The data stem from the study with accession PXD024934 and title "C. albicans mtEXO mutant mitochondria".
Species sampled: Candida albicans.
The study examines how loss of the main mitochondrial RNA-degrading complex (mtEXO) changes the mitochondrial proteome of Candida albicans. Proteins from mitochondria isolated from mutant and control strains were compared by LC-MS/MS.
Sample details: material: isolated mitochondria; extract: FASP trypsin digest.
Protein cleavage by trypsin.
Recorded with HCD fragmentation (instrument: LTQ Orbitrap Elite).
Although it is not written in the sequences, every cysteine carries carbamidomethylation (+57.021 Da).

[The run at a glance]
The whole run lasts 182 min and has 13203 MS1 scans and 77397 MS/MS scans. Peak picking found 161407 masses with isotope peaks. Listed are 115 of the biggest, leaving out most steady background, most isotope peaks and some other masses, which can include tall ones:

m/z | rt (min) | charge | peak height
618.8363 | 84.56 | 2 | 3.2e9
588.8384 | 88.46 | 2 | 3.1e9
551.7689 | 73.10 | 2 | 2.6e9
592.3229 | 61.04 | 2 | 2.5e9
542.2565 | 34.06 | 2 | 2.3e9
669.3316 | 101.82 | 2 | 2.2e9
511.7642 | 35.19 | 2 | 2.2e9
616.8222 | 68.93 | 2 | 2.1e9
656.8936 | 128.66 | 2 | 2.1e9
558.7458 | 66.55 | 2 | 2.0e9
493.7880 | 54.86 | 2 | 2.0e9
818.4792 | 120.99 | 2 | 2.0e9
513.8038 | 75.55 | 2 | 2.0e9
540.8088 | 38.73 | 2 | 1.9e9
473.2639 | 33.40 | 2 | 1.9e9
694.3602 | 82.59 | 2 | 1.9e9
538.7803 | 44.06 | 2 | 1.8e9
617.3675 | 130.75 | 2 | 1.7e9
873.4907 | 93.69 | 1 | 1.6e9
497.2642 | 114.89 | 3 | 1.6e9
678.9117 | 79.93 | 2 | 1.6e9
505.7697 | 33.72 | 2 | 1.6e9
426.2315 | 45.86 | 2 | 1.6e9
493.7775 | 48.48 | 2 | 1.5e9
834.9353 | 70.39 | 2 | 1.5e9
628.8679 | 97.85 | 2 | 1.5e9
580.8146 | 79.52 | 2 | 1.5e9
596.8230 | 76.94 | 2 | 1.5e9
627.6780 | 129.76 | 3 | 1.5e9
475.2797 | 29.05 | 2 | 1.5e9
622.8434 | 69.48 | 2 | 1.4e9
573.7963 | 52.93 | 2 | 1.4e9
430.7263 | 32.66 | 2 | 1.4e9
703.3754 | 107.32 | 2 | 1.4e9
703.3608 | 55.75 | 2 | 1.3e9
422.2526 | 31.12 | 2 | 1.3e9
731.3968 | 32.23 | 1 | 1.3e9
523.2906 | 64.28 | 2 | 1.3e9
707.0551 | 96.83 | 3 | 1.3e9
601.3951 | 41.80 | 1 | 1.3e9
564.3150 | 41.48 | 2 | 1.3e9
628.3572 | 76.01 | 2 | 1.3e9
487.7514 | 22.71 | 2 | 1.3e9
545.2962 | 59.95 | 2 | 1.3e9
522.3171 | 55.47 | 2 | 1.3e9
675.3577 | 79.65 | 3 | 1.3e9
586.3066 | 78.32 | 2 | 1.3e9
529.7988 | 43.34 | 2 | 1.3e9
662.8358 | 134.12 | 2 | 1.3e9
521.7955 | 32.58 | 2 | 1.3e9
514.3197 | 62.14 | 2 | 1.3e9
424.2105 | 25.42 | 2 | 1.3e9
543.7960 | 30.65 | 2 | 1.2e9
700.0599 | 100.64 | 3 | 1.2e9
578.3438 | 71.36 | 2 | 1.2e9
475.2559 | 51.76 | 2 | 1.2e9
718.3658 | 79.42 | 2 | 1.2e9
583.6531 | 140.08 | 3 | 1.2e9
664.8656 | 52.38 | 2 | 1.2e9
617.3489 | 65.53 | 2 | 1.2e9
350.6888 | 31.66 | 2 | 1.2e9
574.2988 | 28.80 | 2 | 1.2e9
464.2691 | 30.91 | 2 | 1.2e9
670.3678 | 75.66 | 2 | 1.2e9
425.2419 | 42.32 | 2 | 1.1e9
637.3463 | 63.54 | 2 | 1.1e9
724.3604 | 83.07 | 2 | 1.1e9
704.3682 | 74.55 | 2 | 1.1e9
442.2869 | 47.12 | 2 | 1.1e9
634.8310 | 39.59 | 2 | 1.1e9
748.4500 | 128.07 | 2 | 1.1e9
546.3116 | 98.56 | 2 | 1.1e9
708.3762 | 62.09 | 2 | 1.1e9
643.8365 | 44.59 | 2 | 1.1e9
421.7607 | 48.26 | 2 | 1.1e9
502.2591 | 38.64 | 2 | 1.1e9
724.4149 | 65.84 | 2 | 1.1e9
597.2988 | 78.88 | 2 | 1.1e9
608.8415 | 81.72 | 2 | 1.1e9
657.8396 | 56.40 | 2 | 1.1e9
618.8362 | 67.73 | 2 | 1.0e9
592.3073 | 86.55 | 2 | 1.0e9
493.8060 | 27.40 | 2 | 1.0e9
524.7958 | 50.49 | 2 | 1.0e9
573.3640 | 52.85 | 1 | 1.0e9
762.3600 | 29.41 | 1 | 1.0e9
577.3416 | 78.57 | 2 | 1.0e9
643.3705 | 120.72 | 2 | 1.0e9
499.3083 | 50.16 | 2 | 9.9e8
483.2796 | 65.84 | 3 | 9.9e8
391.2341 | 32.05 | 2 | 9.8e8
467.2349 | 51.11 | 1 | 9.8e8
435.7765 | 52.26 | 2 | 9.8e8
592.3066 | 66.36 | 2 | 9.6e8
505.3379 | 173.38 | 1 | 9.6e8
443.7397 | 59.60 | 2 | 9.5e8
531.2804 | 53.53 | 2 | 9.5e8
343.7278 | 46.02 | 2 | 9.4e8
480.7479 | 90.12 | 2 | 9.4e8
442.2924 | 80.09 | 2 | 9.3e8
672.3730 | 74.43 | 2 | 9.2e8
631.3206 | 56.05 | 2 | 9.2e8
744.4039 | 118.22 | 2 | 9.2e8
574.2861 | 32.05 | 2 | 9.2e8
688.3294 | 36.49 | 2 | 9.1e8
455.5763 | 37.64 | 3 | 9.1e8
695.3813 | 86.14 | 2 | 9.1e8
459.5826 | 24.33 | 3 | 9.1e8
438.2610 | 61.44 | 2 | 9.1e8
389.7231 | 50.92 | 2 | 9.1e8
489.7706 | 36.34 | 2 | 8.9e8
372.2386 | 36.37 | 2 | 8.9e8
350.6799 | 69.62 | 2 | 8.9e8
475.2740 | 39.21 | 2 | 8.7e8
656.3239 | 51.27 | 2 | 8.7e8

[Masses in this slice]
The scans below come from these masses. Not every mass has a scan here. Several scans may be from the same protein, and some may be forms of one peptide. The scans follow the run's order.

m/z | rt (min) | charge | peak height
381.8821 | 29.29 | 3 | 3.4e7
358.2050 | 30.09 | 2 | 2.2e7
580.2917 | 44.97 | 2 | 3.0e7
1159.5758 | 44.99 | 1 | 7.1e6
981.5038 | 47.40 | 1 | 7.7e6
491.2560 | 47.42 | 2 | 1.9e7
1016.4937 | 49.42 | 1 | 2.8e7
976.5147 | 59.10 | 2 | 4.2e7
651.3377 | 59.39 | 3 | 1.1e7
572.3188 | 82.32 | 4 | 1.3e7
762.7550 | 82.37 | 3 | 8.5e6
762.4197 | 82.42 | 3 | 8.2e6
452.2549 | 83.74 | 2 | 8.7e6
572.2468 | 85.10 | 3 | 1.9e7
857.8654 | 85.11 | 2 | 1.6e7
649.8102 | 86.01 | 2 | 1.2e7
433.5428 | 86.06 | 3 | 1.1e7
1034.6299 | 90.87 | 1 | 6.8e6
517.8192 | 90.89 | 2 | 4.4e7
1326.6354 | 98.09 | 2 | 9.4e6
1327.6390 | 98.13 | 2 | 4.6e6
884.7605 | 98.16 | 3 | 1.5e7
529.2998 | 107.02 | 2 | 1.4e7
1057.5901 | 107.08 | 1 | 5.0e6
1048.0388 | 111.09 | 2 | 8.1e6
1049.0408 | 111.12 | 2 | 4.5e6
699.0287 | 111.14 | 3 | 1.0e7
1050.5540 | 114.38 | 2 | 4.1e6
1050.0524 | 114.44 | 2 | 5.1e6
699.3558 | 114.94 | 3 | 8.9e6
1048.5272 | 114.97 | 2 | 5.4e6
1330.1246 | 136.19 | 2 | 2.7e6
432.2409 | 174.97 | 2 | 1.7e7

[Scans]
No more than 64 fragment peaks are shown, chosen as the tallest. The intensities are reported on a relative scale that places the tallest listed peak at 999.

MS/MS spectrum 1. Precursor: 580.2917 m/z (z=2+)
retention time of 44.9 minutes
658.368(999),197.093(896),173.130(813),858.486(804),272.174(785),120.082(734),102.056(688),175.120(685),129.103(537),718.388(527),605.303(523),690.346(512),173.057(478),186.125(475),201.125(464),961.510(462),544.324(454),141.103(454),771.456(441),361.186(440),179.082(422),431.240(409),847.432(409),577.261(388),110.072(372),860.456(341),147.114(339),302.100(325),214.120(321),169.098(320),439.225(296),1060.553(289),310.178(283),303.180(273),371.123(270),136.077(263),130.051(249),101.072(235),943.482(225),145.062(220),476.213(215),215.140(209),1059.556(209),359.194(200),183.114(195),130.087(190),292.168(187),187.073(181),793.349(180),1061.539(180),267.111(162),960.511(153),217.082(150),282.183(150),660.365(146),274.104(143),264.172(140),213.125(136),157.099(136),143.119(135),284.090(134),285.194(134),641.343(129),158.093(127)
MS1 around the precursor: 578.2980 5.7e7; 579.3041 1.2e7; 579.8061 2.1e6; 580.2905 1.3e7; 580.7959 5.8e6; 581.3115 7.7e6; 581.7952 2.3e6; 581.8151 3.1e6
Sequence: DGESLNLQQR (prob. 0.99)
Peaks accounted for: 175.120 [y1], 303.180 [y2], 431.240 [y3], 544.324 [y4], 658.368 [y5], 771.456 [y6], 858.486 [y7], 173.057 [b2], 302.100 [b3], 158.093 [y1-NH3], 641.343 [y5-NH3], 284.090 [b3-H2O], 371.123 [b4-H2O], 145.062 [a2], 274.104 [a3], 101.072 [imm. Q], 102.056 [imm. E]

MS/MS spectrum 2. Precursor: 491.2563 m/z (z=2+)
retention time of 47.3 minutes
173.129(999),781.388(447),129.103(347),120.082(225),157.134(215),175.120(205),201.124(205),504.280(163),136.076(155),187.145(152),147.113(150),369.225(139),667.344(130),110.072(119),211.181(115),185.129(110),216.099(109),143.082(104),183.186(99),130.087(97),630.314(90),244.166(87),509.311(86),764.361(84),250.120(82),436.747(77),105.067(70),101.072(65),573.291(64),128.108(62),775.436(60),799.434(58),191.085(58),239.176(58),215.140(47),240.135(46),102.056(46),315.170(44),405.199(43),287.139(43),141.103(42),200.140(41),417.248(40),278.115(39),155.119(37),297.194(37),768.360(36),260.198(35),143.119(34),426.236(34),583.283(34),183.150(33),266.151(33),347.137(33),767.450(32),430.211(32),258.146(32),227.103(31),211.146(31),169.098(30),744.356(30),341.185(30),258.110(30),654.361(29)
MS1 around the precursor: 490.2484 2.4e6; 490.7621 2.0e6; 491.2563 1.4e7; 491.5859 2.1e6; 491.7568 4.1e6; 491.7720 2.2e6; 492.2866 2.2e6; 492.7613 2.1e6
Sequence: SINYSLER (prob. 0.99)
Peaks accounted for: 175.120 [y1], 417.248 [y3], 504.280 [y4], 667.344 [y5], 781.388 [y6], 201.124 [b2], 315.170 [b3], 287.139 [y2-NH3], 764.361 [y6-NH3], 173.129 [a2], 102.056 [imm. E], 136.076 [imm. Y]

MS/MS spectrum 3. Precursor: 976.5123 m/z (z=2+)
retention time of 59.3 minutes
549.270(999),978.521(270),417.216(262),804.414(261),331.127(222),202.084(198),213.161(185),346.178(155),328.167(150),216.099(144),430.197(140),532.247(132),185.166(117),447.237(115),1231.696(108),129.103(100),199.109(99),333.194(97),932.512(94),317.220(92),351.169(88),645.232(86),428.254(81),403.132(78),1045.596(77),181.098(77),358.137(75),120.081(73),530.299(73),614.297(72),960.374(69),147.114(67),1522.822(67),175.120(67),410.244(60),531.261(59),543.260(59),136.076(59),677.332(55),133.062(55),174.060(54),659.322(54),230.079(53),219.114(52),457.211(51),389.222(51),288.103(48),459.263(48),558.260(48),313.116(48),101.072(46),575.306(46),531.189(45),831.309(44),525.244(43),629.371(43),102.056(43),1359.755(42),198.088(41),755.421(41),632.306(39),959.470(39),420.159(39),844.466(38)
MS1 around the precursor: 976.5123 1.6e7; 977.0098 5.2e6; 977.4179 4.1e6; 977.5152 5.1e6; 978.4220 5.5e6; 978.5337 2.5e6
Sequence: NSEVYQSVIKPSSSEGLK (prob. 0.99)
Peaks accounted for: 147.114 [y1], 317.220 [y3], 804.414 [y8], 932.512 [y9], 1045.596 [y10], 1231.696 [y12], 1359.755 [y13], 1522.822 [y14], 202.084 [b2], 331.127 [b3], 430.197 [b4], 129.103 [y1-H2O], 428.254 [y4-H2O], 313.116 [b3-H2O], 101.072 [imm. Q], 102.056 [imm. E], 136.076 [imm. Y]

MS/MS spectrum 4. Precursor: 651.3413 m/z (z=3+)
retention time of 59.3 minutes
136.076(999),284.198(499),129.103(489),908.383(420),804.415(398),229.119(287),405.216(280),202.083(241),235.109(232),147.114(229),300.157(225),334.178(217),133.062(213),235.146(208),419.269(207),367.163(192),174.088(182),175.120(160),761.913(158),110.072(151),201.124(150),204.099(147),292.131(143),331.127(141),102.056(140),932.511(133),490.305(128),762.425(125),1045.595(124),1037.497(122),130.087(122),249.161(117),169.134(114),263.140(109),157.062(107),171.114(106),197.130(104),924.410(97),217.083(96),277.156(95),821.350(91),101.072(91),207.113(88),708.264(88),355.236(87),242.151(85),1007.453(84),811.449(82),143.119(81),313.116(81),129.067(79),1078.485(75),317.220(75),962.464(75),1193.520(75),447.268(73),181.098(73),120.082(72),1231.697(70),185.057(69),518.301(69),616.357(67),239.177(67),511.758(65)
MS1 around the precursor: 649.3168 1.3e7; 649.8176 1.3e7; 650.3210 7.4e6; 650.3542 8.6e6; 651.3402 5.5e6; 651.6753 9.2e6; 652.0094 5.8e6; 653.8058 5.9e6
Same neutral mass as scan 3, at another charge and at about the same time. Recurring here: that scan's b2, b3, y1, y3, y8, y9, y10 and y12.
Sequence: NSEVYQSVIKPSSSEGLK (prob. 0.99)
Peaks accounted for: 147.114 [y1], 317.220 [y3], 804.415 [y8], 932.511 [y9], 1045.595 [y10], 1231.697 [y12], 616.357 [y12++], 761.913 [y14++], 811.449 [y15++], 202.083 [b2], 331.127 [b3], 129.103 [y1-H2O], 130.087 [y1-NH3], 185.057 [b2-NH3], 313.116 [b3-H2O], 174.088 [a2], 300.157 [int EGL], 101.072 [imm. Q], 102.056 [imm. E], 136.076 [imm. Y]

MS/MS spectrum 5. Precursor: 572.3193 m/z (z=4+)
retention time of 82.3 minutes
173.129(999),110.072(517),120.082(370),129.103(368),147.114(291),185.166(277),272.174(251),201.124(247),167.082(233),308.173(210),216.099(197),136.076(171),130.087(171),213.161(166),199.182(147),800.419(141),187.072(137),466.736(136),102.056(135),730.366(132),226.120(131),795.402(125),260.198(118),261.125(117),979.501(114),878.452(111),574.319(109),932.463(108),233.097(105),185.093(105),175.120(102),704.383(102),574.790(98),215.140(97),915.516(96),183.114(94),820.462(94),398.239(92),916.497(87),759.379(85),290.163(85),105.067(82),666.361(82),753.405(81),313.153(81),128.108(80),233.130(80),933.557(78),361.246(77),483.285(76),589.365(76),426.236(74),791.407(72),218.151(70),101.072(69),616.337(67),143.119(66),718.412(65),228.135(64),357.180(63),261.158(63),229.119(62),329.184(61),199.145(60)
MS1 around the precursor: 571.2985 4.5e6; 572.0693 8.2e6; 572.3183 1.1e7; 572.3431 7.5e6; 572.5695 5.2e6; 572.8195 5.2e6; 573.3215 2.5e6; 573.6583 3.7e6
Sequence: SIAVHPSKPYILTSSDDLTIK selected as M+1 (prob. 0.99)
Peaks accounted for: 147.114 [y1], 260.198 [y2], 361.246 [y3], 589.365 [y5], 704.383 [y6], 878.452 [y8], 979.501 [y9], 201.124 [b2], 129.103 [y1-H2O], 130.087 [y1-NH3], 183.114 [b2-H2O], 173.129 [a2], 308.173 [int AVH], 110.072 [imm. H], 136.076 [imm. Y]

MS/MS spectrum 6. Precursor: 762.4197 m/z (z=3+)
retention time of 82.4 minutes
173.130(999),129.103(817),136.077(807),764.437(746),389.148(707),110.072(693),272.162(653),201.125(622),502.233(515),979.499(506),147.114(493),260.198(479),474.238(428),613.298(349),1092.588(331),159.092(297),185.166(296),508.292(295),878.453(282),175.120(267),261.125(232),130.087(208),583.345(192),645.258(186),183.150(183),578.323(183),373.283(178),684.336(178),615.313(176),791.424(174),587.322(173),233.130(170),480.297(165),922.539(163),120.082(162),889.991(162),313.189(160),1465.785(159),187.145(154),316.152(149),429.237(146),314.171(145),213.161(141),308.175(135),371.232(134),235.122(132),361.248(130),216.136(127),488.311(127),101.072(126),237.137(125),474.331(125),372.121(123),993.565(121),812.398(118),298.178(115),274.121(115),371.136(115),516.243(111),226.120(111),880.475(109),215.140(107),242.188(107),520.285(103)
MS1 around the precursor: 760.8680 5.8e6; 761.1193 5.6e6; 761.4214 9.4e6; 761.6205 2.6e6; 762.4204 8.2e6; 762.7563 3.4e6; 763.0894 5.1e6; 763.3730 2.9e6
Sequence: SIAVHPSKPYILTSSDDLTIK (prob. 0.99)
Peaks accounted for: 147.114 [y1], 260.198 [y2], 361.248 [y3], 474.331 [y4], 791.424 [y7], 878.453 [y8], 979.499 [y9], 1092.588 [y10], 1465.785 [y13], 201.125 [b2], 272.162 [b3], 371.232 [b4], 508.292 [b5], 129.103 [y1-H2O], 130.087 [y1-NH3], 242.188 [y2-H2O], 880.475 [y16-H2O++], 173.130 [a2], 480.297 [a5], 187.145 [int LT-CO], 215.140 [int LT], 216.136 [int SK], 233.130 [int PY-CO], 235.122 [int HP], 237.137 [int VH], 261.125 [int PY], 308.175 [int AVH], 313.189 [int PSK], 110.072 [imm. H], 136.077 [imm. Y]

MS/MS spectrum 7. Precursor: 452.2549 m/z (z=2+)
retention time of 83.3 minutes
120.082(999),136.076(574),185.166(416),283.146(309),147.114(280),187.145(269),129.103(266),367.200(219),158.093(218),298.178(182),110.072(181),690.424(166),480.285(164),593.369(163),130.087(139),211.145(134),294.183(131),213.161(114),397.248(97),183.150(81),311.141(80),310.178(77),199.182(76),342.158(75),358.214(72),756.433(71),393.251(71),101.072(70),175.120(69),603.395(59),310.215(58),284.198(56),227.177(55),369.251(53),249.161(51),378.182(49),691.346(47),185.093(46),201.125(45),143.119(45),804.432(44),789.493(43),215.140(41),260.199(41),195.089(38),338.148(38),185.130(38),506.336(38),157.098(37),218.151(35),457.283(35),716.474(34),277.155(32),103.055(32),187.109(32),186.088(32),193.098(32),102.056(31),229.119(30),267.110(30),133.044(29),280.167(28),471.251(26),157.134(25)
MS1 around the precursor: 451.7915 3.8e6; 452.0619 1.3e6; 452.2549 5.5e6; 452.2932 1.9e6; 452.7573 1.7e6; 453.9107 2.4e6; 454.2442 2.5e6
Sequence: FYIIGYK (prob. 0.99)
Peaks accounted for: 147.114 [y1], 310.178 [y2], 367.200 [y3], 480.285 [y4], 593.369 [y5], 756.433 [y6], 311.141 [b2], 129.103 [y1-H2O], 130.087 [y1-NH3], 283.146 [a2], 199.182 [int II-CO], 227.177 [int II], 249.161 [int YI-CO], 277.155 [int YI], 284.198 [int IIG], 120.082 [imm. F], 136.076 [imm. Y]

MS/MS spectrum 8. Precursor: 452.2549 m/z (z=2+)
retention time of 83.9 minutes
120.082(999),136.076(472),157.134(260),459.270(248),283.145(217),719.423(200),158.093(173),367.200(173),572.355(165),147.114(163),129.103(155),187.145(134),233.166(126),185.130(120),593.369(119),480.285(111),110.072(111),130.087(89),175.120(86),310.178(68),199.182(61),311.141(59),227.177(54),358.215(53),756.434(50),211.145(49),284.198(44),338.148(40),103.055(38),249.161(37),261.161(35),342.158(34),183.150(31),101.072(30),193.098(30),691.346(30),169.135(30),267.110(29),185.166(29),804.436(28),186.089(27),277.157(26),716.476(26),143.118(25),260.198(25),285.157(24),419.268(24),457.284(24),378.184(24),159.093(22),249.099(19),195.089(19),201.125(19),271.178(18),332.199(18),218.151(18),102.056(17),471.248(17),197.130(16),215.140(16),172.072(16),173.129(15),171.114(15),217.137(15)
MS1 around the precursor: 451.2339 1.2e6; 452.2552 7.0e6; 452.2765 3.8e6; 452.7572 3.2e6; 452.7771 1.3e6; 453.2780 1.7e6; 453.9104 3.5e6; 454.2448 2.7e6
The same precursor as scan 7. The peaks in common include scan 7's b2, y1, y2, y3, y4, y5 and y6.
Sequence: FYIIGYK (prob. 0.99)
Peaks accounted for: 147.114 [y1], 310.178 [y2], 367.200 [y3], 480.285 [y4], 593.369 [y5], 756.434 [y6], 311.141 [b2], 129.103 [y1-H2O], 130.087 [y1-NH3], 283.145 [a2], 143.118 [int IG-CO], 171.114 [int IG], 199.182 [int II-CO], 227.177 [int II], 249.161 [int YI-CO], 277.157 [int YI], 284.198 [int IIG], 120.082 [imm. F], 136.076 [imm. Y]
Looks chimeric with: ALFIGNLR (2+, m/z 452.28): 175.120 [y1], 185.130 [b2], 332.199 [b3], 459.270 [y4], 572.355 [y5], 719.423 [y6]

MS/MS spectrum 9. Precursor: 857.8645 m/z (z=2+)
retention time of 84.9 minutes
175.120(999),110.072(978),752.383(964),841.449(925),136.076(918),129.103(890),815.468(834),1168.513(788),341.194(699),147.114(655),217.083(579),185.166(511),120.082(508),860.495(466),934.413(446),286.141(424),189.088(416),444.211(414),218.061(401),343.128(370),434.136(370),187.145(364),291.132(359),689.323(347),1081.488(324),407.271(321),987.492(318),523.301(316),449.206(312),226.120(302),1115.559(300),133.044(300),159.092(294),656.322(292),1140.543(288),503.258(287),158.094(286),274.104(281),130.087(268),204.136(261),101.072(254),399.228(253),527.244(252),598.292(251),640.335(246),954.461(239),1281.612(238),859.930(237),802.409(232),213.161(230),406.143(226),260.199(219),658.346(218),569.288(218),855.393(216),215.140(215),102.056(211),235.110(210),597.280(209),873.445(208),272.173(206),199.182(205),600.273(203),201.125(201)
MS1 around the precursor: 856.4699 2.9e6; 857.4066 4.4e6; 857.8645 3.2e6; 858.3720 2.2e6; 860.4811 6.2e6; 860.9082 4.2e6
Sequence: SEGCISFYDWEHGK (prob. 0.99)
Peaks accounted for: 147.114 [y1], 204.136 [y2], 341.194 [y3], 656.322 [y5], 934.413 [y7], 1081.488 [y8], 1168.513 [y9], 1281.612 [y10], 217.083 [b2], 274.104 [b3], 434.136 [b4], 129.103 [y1-H2O], 130.087 [y1-NH3], 189.088 [a2], 406.143 [a4], 102.056 [imm. E], 110.072 [imm. H], 120.082 [imm. F], 133.044 [imm. C(cam)], 136.076 [imm. Y], 159.092 [imm. W]

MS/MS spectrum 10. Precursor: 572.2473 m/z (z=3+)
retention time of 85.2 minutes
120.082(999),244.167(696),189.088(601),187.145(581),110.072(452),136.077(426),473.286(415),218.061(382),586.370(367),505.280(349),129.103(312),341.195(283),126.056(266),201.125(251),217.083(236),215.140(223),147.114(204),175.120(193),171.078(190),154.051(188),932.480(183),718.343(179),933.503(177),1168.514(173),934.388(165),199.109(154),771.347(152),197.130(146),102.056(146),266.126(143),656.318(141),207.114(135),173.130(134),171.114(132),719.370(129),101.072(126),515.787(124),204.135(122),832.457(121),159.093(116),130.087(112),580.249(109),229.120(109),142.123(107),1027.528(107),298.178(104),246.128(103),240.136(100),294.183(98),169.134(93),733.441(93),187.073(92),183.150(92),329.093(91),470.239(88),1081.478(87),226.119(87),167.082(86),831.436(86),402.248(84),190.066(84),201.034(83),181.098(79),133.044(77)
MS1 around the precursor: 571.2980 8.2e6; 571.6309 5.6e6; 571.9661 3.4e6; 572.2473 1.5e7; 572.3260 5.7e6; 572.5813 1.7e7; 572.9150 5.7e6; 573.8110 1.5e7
Same neutral mass as scan 9, in a different charge state and at about the same time. The peaks in common include that scan's b2, y1, y2, y3, y5, y8 and y9.
Sequence: SEGCISFYDWEHGK (prob. 0.99)
Peaks accounted for: 147.114 [y1], 204.135 [y2], 341.195 [y3], 470.239 [y4], 656.318 [y5], 771.347 [y6], 1081.478 [y8], 1168.514 [y9], 217.083 [b2], 129.103 [y1-H2O], 130.087 [y1-NH3], 189.088 [a2], 102.056 [imm. E], 110.072 [imm. H], 120.082 [imm. F], 133.044 [imm. C(cam)], 136.077 [imm. Y], 159.093 [imm. W]
Looks chimeric with: GAHAGEGLGNNFLANIR (3+, m/z 570.96): 175.120 [y1], 266.126 [b3], 402.248 [y3], 473.286 [y4], 580.249 [b7], 586.370 [y5], 733.441 [y6]

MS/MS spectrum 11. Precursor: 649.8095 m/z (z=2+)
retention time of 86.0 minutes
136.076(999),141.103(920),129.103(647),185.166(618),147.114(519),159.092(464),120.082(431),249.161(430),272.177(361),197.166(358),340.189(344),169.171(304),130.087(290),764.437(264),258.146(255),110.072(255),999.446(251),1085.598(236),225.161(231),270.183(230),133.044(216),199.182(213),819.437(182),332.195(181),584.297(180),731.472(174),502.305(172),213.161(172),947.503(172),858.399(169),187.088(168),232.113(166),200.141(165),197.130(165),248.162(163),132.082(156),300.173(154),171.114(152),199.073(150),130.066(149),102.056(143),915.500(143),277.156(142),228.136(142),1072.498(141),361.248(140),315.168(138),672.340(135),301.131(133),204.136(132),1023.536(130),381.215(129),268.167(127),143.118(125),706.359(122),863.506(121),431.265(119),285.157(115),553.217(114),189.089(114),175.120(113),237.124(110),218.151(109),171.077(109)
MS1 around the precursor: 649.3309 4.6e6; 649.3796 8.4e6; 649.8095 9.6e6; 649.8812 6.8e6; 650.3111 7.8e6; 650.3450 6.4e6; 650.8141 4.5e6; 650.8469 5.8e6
Sequence: LWNWDHNWK (prob. 0.90)
Peaks accounted for: 147.114 [y1], 584.297 [y4], 999.446 [y7], 300.173 [b2], 129.103 [y1-H2O], 130.087 [y1-NH3], 272.177 [a2], 110.072 [imm. H], 159.092 [imm. W]

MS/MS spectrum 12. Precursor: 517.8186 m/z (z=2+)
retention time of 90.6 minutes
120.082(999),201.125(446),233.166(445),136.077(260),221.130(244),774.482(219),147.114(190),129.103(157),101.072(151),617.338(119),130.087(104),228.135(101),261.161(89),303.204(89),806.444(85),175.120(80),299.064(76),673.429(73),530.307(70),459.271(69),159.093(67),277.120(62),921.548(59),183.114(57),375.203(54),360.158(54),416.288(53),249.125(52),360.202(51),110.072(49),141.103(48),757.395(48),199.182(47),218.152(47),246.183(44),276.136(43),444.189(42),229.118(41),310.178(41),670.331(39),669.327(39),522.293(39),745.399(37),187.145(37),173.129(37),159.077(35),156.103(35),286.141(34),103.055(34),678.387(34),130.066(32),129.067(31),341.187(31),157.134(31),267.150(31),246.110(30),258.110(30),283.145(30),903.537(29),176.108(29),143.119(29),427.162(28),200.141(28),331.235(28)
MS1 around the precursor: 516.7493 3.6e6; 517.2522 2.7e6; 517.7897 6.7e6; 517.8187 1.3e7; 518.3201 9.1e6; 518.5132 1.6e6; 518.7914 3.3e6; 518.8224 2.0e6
Sequence: IFTGSLLGVK (prob. 0.99)
Peaks accounted for: 147.114 [y1], 246.183 [y2], 303.204 [y3], 416.288 [y4], 673.429 [y7], 774.482 [y8], 921.548 [y9], 261.161 [b2], 129.103 [y1-H2O], 130.087 [y1-NH3], 903.537 [y9-H2O], 233.166 [a2], 159.077 [int TG], 173.129 [int SL-CO], 183.114 [int SL-H2O], 201.125 [int SL], 221.130 [int FT-CO], 246.110 [int TGS], 249.125 [int FT], 120.082 [imm. F]

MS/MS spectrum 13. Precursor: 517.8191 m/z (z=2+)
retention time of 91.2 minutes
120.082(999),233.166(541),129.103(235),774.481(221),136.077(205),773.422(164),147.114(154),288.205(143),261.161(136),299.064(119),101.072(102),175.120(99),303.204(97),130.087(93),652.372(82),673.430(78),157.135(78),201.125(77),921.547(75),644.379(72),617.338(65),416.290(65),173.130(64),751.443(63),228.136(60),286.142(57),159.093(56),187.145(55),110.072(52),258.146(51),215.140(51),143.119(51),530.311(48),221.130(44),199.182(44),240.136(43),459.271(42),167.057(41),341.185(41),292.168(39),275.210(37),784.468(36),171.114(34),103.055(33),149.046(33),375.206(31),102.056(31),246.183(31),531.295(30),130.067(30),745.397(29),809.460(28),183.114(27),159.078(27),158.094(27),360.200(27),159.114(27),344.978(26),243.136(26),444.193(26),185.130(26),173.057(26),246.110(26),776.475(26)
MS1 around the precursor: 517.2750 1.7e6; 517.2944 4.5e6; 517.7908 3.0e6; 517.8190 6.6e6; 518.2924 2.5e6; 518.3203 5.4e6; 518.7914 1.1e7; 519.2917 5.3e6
Same precursor as scan 12. Shared peaks include scan 12's b2, y1, y2, y3, y4, y7, y8 and y9.
Sequence: IFTGSLLGVK (prob. 0.99)
Peaks accounted for: 147.114 [y1], 246.183 [y2], 303.204 [y3], 416.290 [y4], 673.430 [y7], 774.481 [y8], 921.547 [y9], 261.161 [b2], 129.103 [y1-H2O], 130.087 [y1-NH3], 233.166 [a2], 143.119 [int LG-CO], 159.078 [int TG], 171.114 [int LG], 173.130 [int SL-CO], 183.114 [int SL-H2O], 201.125 [int SL], 240.136 [int GSL-H2O], 246.110 [int TGS], 258.146 [int GSL], 120.082 [imm. F]

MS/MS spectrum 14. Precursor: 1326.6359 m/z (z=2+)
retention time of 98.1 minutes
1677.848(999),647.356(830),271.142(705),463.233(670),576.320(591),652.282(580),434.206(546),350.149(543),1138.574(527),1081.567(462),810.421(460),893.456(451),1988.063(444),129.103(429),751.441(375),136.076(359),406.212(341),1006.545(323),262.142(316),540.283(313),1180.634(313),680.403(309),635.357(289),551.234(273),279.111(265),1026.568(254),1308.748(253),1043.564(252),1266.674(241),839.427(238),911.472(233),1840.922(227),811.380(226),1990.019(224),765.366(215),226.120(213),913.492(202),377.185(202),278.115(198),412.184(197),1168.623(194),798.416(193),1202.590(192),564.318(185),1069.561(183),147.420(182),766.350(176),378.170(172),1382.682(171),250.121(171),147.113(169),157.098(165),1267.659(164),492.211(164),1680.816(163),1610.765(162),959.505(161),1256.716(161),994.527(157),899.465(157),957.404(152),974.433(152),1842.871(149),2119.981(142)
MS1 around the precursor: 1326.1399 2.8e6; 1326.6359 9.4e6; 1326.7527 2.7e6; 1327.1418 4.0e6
Sequence: GVNYVDYYPQADKPYLITSSDDK selected as M+1 (prob. 0.99)
Peaks accounted for: 147.113 [y1], 262.142 [y2], 551.234 [y5], 652.282 [y6], 765.366 [y7], 1138.574 [y10], 1266.674 [y11], 1677.848 [y15], 839.427 [y15++], 1840.922 [y16], 157.098 [b2], 271.142 [b3], 434.206 [b4], 974.433 [b8], 1610.765 [b14], 957.404 [b8-NH3], 129.103 [a2], 406.212 [a4], 377.185 [int VNY], 378.170 [int YVD], 412.184 [int PQAD], 492.211 [int NYVD], 540.283 [int PQADK], 136.076 [imm. Y]

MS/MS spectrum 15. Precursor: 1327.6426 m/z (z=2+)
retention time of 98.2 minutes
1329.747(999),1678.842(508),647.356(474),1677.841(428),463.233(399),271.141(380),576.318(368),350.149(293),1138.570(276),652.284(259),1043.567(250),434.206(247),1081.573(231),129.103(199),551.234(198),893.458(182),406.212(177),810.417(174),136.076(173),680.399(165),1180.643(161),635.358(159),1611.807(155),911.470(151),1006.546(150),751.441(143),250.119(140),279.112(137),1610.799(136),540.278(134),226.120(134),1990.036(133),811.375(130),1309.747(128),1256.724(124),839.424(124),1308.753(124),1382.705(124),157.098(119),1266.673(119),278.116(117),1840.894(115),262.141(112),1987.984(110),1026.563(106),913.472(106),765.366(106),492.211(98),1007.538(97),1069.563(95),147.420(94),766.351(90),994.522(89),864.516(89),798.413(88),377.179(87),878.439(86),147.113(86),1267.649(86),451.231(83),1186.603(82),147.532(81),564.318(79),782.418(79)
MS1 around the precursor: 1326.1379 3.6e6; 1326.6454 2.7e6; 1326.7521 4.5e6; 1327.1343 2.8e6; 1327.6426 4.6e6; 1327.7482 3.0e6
Sequence: GVNYVDYYPQADKPYLITSSDDK selected as M+3 (prob. 0.99)
Peaks accounted for: 147.113 [y1], 262.141 [y2], 551.234 [y5], 652.284 [y6], 765.366 [y7], 1138.570 [y10], 1266.673 [y11], 1677.841 [y15], 839.424 [y15++], 1840.894 [y16], 157.098 [b2], 271.141 [b3], 434.206 [b4], 129.103 [a2], 406.212 [a4], 492.211 [int NYVD], 540.278 [int PQADK], 136.076 [imm. Y], 1678.842 [y15 iso1]

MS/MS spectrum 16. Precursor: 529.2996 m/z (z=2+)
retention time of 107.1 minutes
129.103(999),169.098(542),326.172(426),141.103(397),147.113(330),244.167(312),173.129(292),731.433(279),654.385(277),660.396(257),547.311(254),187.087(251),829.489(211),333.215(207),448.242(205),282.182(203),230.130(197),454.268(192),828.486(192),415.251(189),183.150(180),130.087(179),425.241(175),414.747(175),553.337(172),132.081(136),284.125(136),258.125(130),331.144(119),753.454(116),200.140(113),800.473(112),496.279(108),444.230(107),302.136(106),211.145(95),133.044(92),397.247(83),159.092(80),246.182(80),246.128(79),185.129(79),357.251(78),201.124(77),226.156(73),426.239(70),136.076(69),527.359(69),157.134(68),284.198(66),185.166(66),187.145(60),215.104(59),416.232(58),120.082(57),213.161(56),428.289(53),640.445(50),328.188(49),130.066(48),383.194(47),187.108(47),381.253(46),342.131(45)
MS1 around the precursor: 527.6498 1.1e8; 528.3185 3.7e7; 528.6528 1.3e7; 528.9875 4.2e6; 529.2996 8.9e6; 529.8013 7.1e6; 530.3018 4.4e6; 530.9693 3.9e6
Sequence: AWCIGILPK (prob. 0.99)
Peaks accounted for: 147.113 [y1], 244.167 [y2], 357.251 [y3], 527.359 [y5], 640.445 [y6], 800.473 [y7], 258.125 [b2], 129.103 [y1-H2O], 130.087 [y1-NH3], 226.156 [y2-H2O], 230.130 [a2], 133.044 [imm. C(cam)], 159.092 [imm. W]

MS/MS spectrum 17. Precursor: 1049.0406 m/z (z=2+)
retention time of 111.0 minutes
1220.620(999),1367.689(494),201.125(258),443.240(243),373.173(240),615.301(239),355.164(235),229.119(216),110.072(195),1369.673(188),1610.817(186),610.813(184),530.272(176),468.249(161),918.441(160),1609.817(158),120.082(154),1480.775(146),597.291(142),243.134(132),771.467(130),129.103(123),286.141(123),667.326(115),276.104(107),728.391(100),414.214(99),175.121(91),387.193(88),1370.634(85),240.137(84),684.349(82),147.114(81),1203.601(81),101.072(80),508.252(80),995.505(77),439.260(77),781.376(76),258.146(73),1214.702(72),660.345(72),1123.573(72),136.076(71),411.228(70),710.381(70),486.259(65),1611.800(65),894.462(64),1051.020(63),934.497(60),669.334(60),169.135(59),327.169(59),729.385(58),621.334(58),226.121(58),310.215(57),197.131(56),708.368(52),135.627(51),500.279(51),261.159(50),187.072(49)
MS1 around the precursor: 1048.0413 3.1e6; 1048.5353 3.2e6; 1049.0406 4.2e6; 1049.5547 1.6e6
Sequence: DLGSIEIFPQTLNHSPNGR selected as M+2 (prob. 0.99)
Peaks accounted for: 175.121 [y1], 443.240 [y4], 530.272 [y5], 667.326 [y6], 781.376 [y7], 894.462 [y8], 995.505 [y9], 1123.573 [y10], 1220.620 [y11], 610.813 [y11++], 1367.689 [y12], 684.349 [y12++], 1480.775 [y13], 1609.817 [y14], 229.119 [b2], 286.141 [b3], 373.173 [b4], 486.259 [b5], 615.301 [b6], 728.391 [b7], 1203.601 [y11-NH3], 355.164 [b4-H2O], 468.249 [b5-H2O], 597.291 [b6-H2O], 710.381 [b7-H2O], 201.125 [a2], 258.146 [a3], 226.121 [int PQ], 243.134 [int IE], 261.159 [int IF], 327.169 [int PQT], 387.193 [int GSIE], 101.072 [imm. Q], 110.072 [imm. H], 120.082 [imm. F], 1610.817 [y14 iso1]

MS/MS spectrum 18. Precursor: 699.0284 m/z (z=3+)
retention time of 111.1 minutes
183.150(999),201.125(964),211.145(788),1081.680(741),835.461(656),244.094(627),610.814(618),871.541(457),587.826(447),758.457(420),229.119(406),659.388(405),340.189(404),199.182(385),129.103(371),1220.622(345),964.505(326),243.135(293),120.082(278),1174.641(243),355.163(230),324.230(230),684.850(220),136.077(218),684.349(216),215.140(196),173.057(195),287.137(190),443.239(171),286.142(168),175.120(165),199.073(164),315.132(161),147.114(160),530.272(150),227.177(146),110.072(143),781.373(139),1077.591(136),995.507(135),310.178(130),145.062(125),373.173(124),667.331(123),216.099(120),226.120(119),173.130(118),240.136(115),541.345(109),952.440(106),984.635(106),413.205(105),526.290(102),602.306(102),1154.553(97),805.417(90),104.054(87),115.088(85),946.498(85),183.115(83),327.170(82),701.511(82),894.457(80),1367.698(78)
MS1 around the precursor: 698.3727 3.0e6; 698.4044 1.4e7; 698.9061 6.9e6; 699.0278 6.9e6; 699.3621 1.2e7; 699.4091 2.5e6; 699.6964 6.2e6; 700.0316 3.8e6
Sequence: DLGSIEIFPQTLNHSPNGR (prob. 0.99)
Peaks accounted for: 175.120 [y1], 443.239 [y4], 530.272 [y5], 667.331 [y6], 781.373 [y7], 894.457 [y8], 995.507 [y9], 1220.622 [y11], 610.814 [y11++], 1367.698 [y12], 684.349 [y12++], 805.417 [y14++], 229.119 [b2], 286.142 [b3], 373.173 [b4], 602.306 [y11-NH3++], 355.163 [b4-H2O], 201.125 [a2], 327.170 [int PQT], 110.072 [imm. H], 120.082 [imm. F], 684.850 [y12++ iso1]

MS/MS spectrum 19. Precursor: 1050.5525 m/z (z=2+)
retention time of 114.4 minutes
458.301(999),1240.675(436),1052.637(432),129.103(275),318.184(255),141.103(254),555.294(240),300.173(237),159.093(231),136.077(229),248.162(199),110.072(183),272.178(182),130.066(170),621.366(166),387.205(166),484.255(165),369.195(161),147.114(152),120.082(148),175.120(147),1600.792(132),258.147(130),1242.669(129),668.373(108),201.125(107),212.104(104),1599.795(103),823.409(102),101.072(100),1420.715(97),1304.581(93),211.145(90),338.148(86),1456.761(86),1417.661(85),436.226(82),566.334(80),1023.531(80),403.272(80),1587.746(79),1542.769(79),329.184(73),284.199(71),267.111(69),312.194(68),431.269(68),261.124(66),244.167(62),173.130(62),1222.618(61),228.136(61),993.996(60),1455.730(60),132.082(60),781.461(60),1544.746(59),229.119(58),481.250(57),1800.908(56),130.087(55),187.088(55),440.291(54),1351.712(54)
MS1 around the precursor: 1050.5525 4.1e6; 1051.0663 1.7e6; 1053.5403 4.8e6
Sequence: IWSLGSSQ[Deamidated]PNFTLIAHEAK (prob. 0.90)
Peaks accounted for: 147.114 [y1], 484.255 [y4], 555.294 [y5], 668.373 [y6], 781.461 [y7], 1240.675 [y11], 1456.761 [y13], 1600.792 [y15], 1800.908 [y17], 993.996 [y18++], 300.173 [b2], 387.205 [b3], 129.103 [y1-H2O], 130.087 [y1-NH3], 201.125 [y2-NH3], 329.184 [y3-H2O], 1351.712 [y12-H2O], 369.195 [b3-H2O], 1599.795 [b15-NH3], 272.178 [a2], 258.147 [int SLG], 338.148 [int AHE], 110.072 [imm. H], 120.082 [imm. F], 159.093 [imm. W]

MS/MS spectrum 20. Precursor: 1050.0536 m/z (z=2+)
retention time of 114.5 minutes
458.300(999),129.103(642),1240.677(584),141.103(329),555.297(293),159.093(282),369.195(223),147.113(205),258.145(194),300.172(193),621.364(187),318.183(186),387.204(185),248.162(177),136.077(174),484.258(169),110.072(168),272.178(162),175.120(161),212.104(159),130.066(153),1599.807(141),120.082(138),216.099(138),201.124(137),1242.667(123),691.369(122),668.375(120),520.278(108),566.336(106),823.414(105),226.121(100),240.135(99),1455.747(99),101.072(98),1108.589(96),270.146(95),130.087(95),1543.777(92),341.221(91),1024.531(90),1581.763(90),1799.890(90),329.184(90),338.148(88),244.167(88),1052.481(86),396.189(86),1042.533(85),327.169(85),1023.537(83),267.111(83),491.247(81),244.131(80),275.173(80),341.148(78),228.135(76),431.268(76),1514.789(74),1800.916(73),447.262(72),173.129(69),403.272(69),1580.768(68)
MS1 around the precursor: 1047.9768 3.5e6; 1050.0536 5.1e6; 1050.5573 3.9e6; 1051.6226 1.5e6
Against scan 19, the neutral mass is about 1.00 Da lighter. The peaks in common include scan 19's b2, b3, y1, y4, y5, y6 and y11. Moved by the same mass: scan 19's y13 to 1455.747, y15 to 1599.807.
Sequence: IWSLGSSQPNFTLIAHEAK (prob. 0.99)
Peaks accounted for: 147.113 [y1], 484.258 [y4], 555.297 [y5], 668.375 [y6], 1240.677 [y11], 1455.747 [y13], 1599.807 [y15], 300.172 [b2], 387.204 [b3], 129.103 [y1-H2O], 130.087 [y1-NH3], 201.124 [y2-NH3], 329.184 [y3-H2O], 369.195 [b3-H2O], 272.178 [a2], 240.135 [int SLG-H2O], 258.145 [int SLG], 338.148 [int AHE], 101.072 [imm. Q], 110.072 [imm. H], 120.082 [imm. F], 159.093 [imm. W]

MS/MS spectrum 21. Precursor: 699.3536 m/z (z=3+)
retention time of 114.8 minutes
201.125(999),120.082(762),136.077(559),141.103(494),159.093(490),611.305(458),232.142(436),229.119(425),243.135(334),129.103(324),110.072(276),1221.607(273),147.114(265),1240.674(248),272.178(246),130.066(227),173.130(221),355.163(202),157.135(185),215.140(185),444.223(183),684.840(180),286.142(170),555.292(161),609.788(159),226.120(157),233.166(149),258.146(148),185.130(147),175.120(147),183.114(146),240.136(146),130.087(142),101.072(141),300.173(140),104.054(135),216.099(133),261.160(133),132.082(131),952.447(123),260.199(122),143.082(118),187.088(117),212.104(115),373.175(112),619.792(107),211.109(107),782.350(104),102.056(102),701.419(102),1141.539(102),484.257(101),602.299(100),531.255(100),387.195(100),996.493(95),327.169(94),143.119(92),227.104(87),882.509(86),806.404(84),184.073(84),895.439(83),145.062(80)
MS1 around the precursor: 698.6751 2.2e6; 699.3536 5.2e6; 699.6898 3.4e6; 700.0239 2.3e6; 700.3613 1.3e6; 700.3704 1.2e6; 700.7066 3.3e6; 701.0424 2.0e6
Compared with scan 18, the neutral mass is about 0.98 Da heavier. Recurring here: that scan's b2, b3, b4 and y1. Moved by the same mass: scan 18's y4 to 444.223, y5 to 531.255, y7 to 782.350, y8 to 895.439, y9 to 996.493.
Sequence: DLGSIEIFPQTLNHSPN[Deamidated]GR (prob. 0.99)
Peaks accounted for: 175.120 [y1], 232.142 [y2], 444.223 [y4], 531.255 [y5], 782.350 [y7], 895.439 [y8], 996.493 [y9], 1221.607 [y11], 611.305 [y11++], 684.840 [y12++], 229.119 [b2], 286.142 [b3], 373.175 [b4], 602.299 [y11-H2O++], 211.109 [b2-H2O], 355.163 [b4-H2O], 201.125 [a2], 258.146 [a3], 145.062 [int GS], 215.140 [int TL], 226.120 [int PQ], 233.166 [int IF-CO], 243.135 [int IE], 261.160 [int IF], 327.169 [int PQT], 101.072 [imm. Q], 102.056 [imm. E], 110.072 [imm. H], 120.082 [imm. F]

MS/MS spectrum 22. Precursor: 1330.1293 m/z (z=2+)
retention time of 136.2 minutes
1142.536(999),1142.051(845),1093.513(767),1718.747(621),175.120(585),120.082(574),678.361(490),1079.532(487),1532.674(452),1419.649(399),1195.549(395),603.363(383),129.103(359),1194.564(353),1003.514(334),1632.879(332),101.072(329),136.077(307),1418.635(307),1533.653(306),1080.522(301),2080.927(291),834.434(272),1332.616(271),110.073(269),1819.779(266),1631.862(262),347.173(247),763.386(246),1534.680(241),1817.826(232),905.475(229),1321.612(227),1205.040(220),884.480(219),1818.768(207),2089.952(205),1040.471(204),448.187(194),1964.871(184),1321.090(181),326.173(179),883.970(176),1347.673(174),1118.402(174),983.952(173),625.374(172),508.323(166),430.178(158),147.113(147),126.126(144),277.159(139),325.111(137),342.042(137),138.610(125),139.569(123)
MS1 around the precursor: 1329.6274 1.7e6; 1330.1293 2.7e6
Sequence: SYGSALDFVWNSHDSSAACPFAIR selected as M+1 (prob. 0.90)
Peaks accounted for: 175.120 [y1], 603.363 [y5], 763.386 [y6], 834.434 [y7], 905.475 [y8], 1079.532 [y10], 1194.564 [y11], 1418.635 [y13], 1532.674 [y14], 1718.747 [y15], 1817.826 [y16], 1964.871 [y17], 1040.471 [y18++], 1195.549 [y22-H2O++], 448.187 [b5-H2O], 1321.090 [precursor-NH3++], 110.073 [imm. H], 120.082 [imm. F], 136.077 [imm. Y], 1419.649 [y13 iso1]

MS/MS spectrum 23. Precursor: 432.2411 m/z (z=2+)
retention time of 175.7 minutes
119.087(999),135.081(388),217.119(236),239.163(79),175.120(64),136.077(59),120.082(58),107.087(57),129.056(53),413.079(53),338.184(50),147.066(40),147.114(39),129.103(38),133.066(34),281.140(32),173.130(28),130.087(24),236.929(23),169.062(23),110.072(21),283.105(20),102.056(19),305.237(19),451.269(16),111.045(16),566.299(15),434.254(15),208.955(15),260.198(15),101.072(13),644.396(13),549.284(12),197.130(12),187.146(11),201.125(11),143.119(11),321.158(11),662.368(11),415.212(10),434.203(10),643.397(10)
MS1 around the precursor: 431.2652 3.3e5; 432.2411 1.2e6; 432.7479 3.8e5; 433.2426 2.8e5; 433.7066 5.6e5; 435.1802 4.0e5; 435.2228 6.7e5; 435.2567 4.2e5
Sequence: no reliable match

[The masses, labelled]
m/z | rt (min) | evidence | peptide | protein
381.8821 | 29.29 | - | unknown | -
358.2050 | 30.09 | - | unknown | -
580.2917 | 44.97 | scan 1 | DGESLNLQQR | SEC27
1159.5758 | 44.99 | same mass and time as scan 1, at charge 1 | DGESLNLQQR | SEC27
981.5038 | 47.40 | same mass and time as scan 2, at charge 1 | SINYSLER | SEC27
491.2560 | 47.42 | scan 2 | SINYSLER | SEC27
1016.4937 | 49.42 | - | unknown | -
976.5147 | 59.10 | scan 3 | NSEVYQSVIKPSSSEGLK | SEC27
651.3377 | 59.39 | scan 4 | NSEVYQSVIKPSSSEGLK | SEC27
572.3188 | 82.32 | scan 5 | SIAVHPSKPYILTSSDDLTIK selected as M+1 | SEC27
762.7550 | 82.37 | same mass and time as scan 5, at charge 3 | SIAVHPSKPYILTSSDDLTIK selected as M+1 | SEC27
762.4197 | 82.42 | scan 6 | SIAVHPSKPYILTSSDDLTIK | SEC27
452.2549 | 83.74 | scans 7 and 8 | FYIIGYK | SEC27
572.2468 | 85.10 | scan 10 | SEGCISFYDWEHGK | SEC27
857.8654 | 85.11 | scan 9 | SEGCISFYDWEHGK | SEC27
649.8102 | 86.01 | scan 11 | LWNWDHNWK | SEC27
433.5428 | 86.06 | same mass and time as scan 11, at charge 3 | LWNWDHNWK | SEC27
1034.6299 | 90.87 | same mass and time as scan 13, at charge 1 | IFTGSLLGVK | SEC27
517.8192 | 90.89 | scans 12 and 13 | IFTGSLLGVK | SEC27
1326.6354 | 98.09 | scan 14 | GVNYVDYYPQADKPYLITSSDDK selected as M+1 | SEC27
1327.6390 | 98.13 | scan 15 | GVNYVDYYPQADKPYLITSSDDK selected as M+3 | SEC27
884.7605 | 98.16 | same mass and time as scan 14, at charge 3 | GVNYVDYYPQADKPYLITSSDDK selected as M+1 | SEC27
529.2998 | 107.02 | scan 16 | AWCIGILPK | SEC27
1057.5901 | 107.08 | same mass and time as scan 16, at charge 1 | AWCIGILPK | SEC27
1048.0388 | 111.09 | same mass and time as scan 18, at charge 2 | DLGSIEIFPQTLNHSPNGR | SEC27
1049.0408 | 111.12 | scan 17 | DLGSIEIFPQTLNHSPNGR selected as M+2 | SEC27
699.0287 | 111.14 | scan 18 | DLGSIEIFPQTLNHSPNGR | SEC27
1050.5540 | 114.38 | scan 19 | IWSLGSSQ[Deamidated]PNFTLIAHEAK | SEC27
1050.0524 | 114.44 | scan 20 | IWSLGSSQPNFTLIAHEAK | SEC27
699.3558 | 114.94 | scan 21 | DLGSIEIFPQTLNHSPN[Deamidated]GR | SEC27
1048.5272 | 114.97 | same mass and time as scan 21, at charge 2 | DLGSIEIFPQTLNHSPN[Deamidated]GR | SEC27
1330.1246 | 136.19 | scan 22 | SYGSALDFVWNSHDSSAACPFAIR selected as M+1 | SEC27
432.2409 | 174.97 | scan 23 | unknown | -

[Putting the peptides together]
- Scans 1, 2, 3, 4, 5, 6, 7, 8, 9, 10, 11, 12, 13, 14, 15, 16, 17, 18, 19, 20, 21 and 22: 13 peptides of Coatomer subunit beta' (SEC27, A0A1D8PPV5). These scans cover residues 102-131, 167-208, 265-281, 318-364, 386-409, 436-459 and 584-590 of its 939 residues.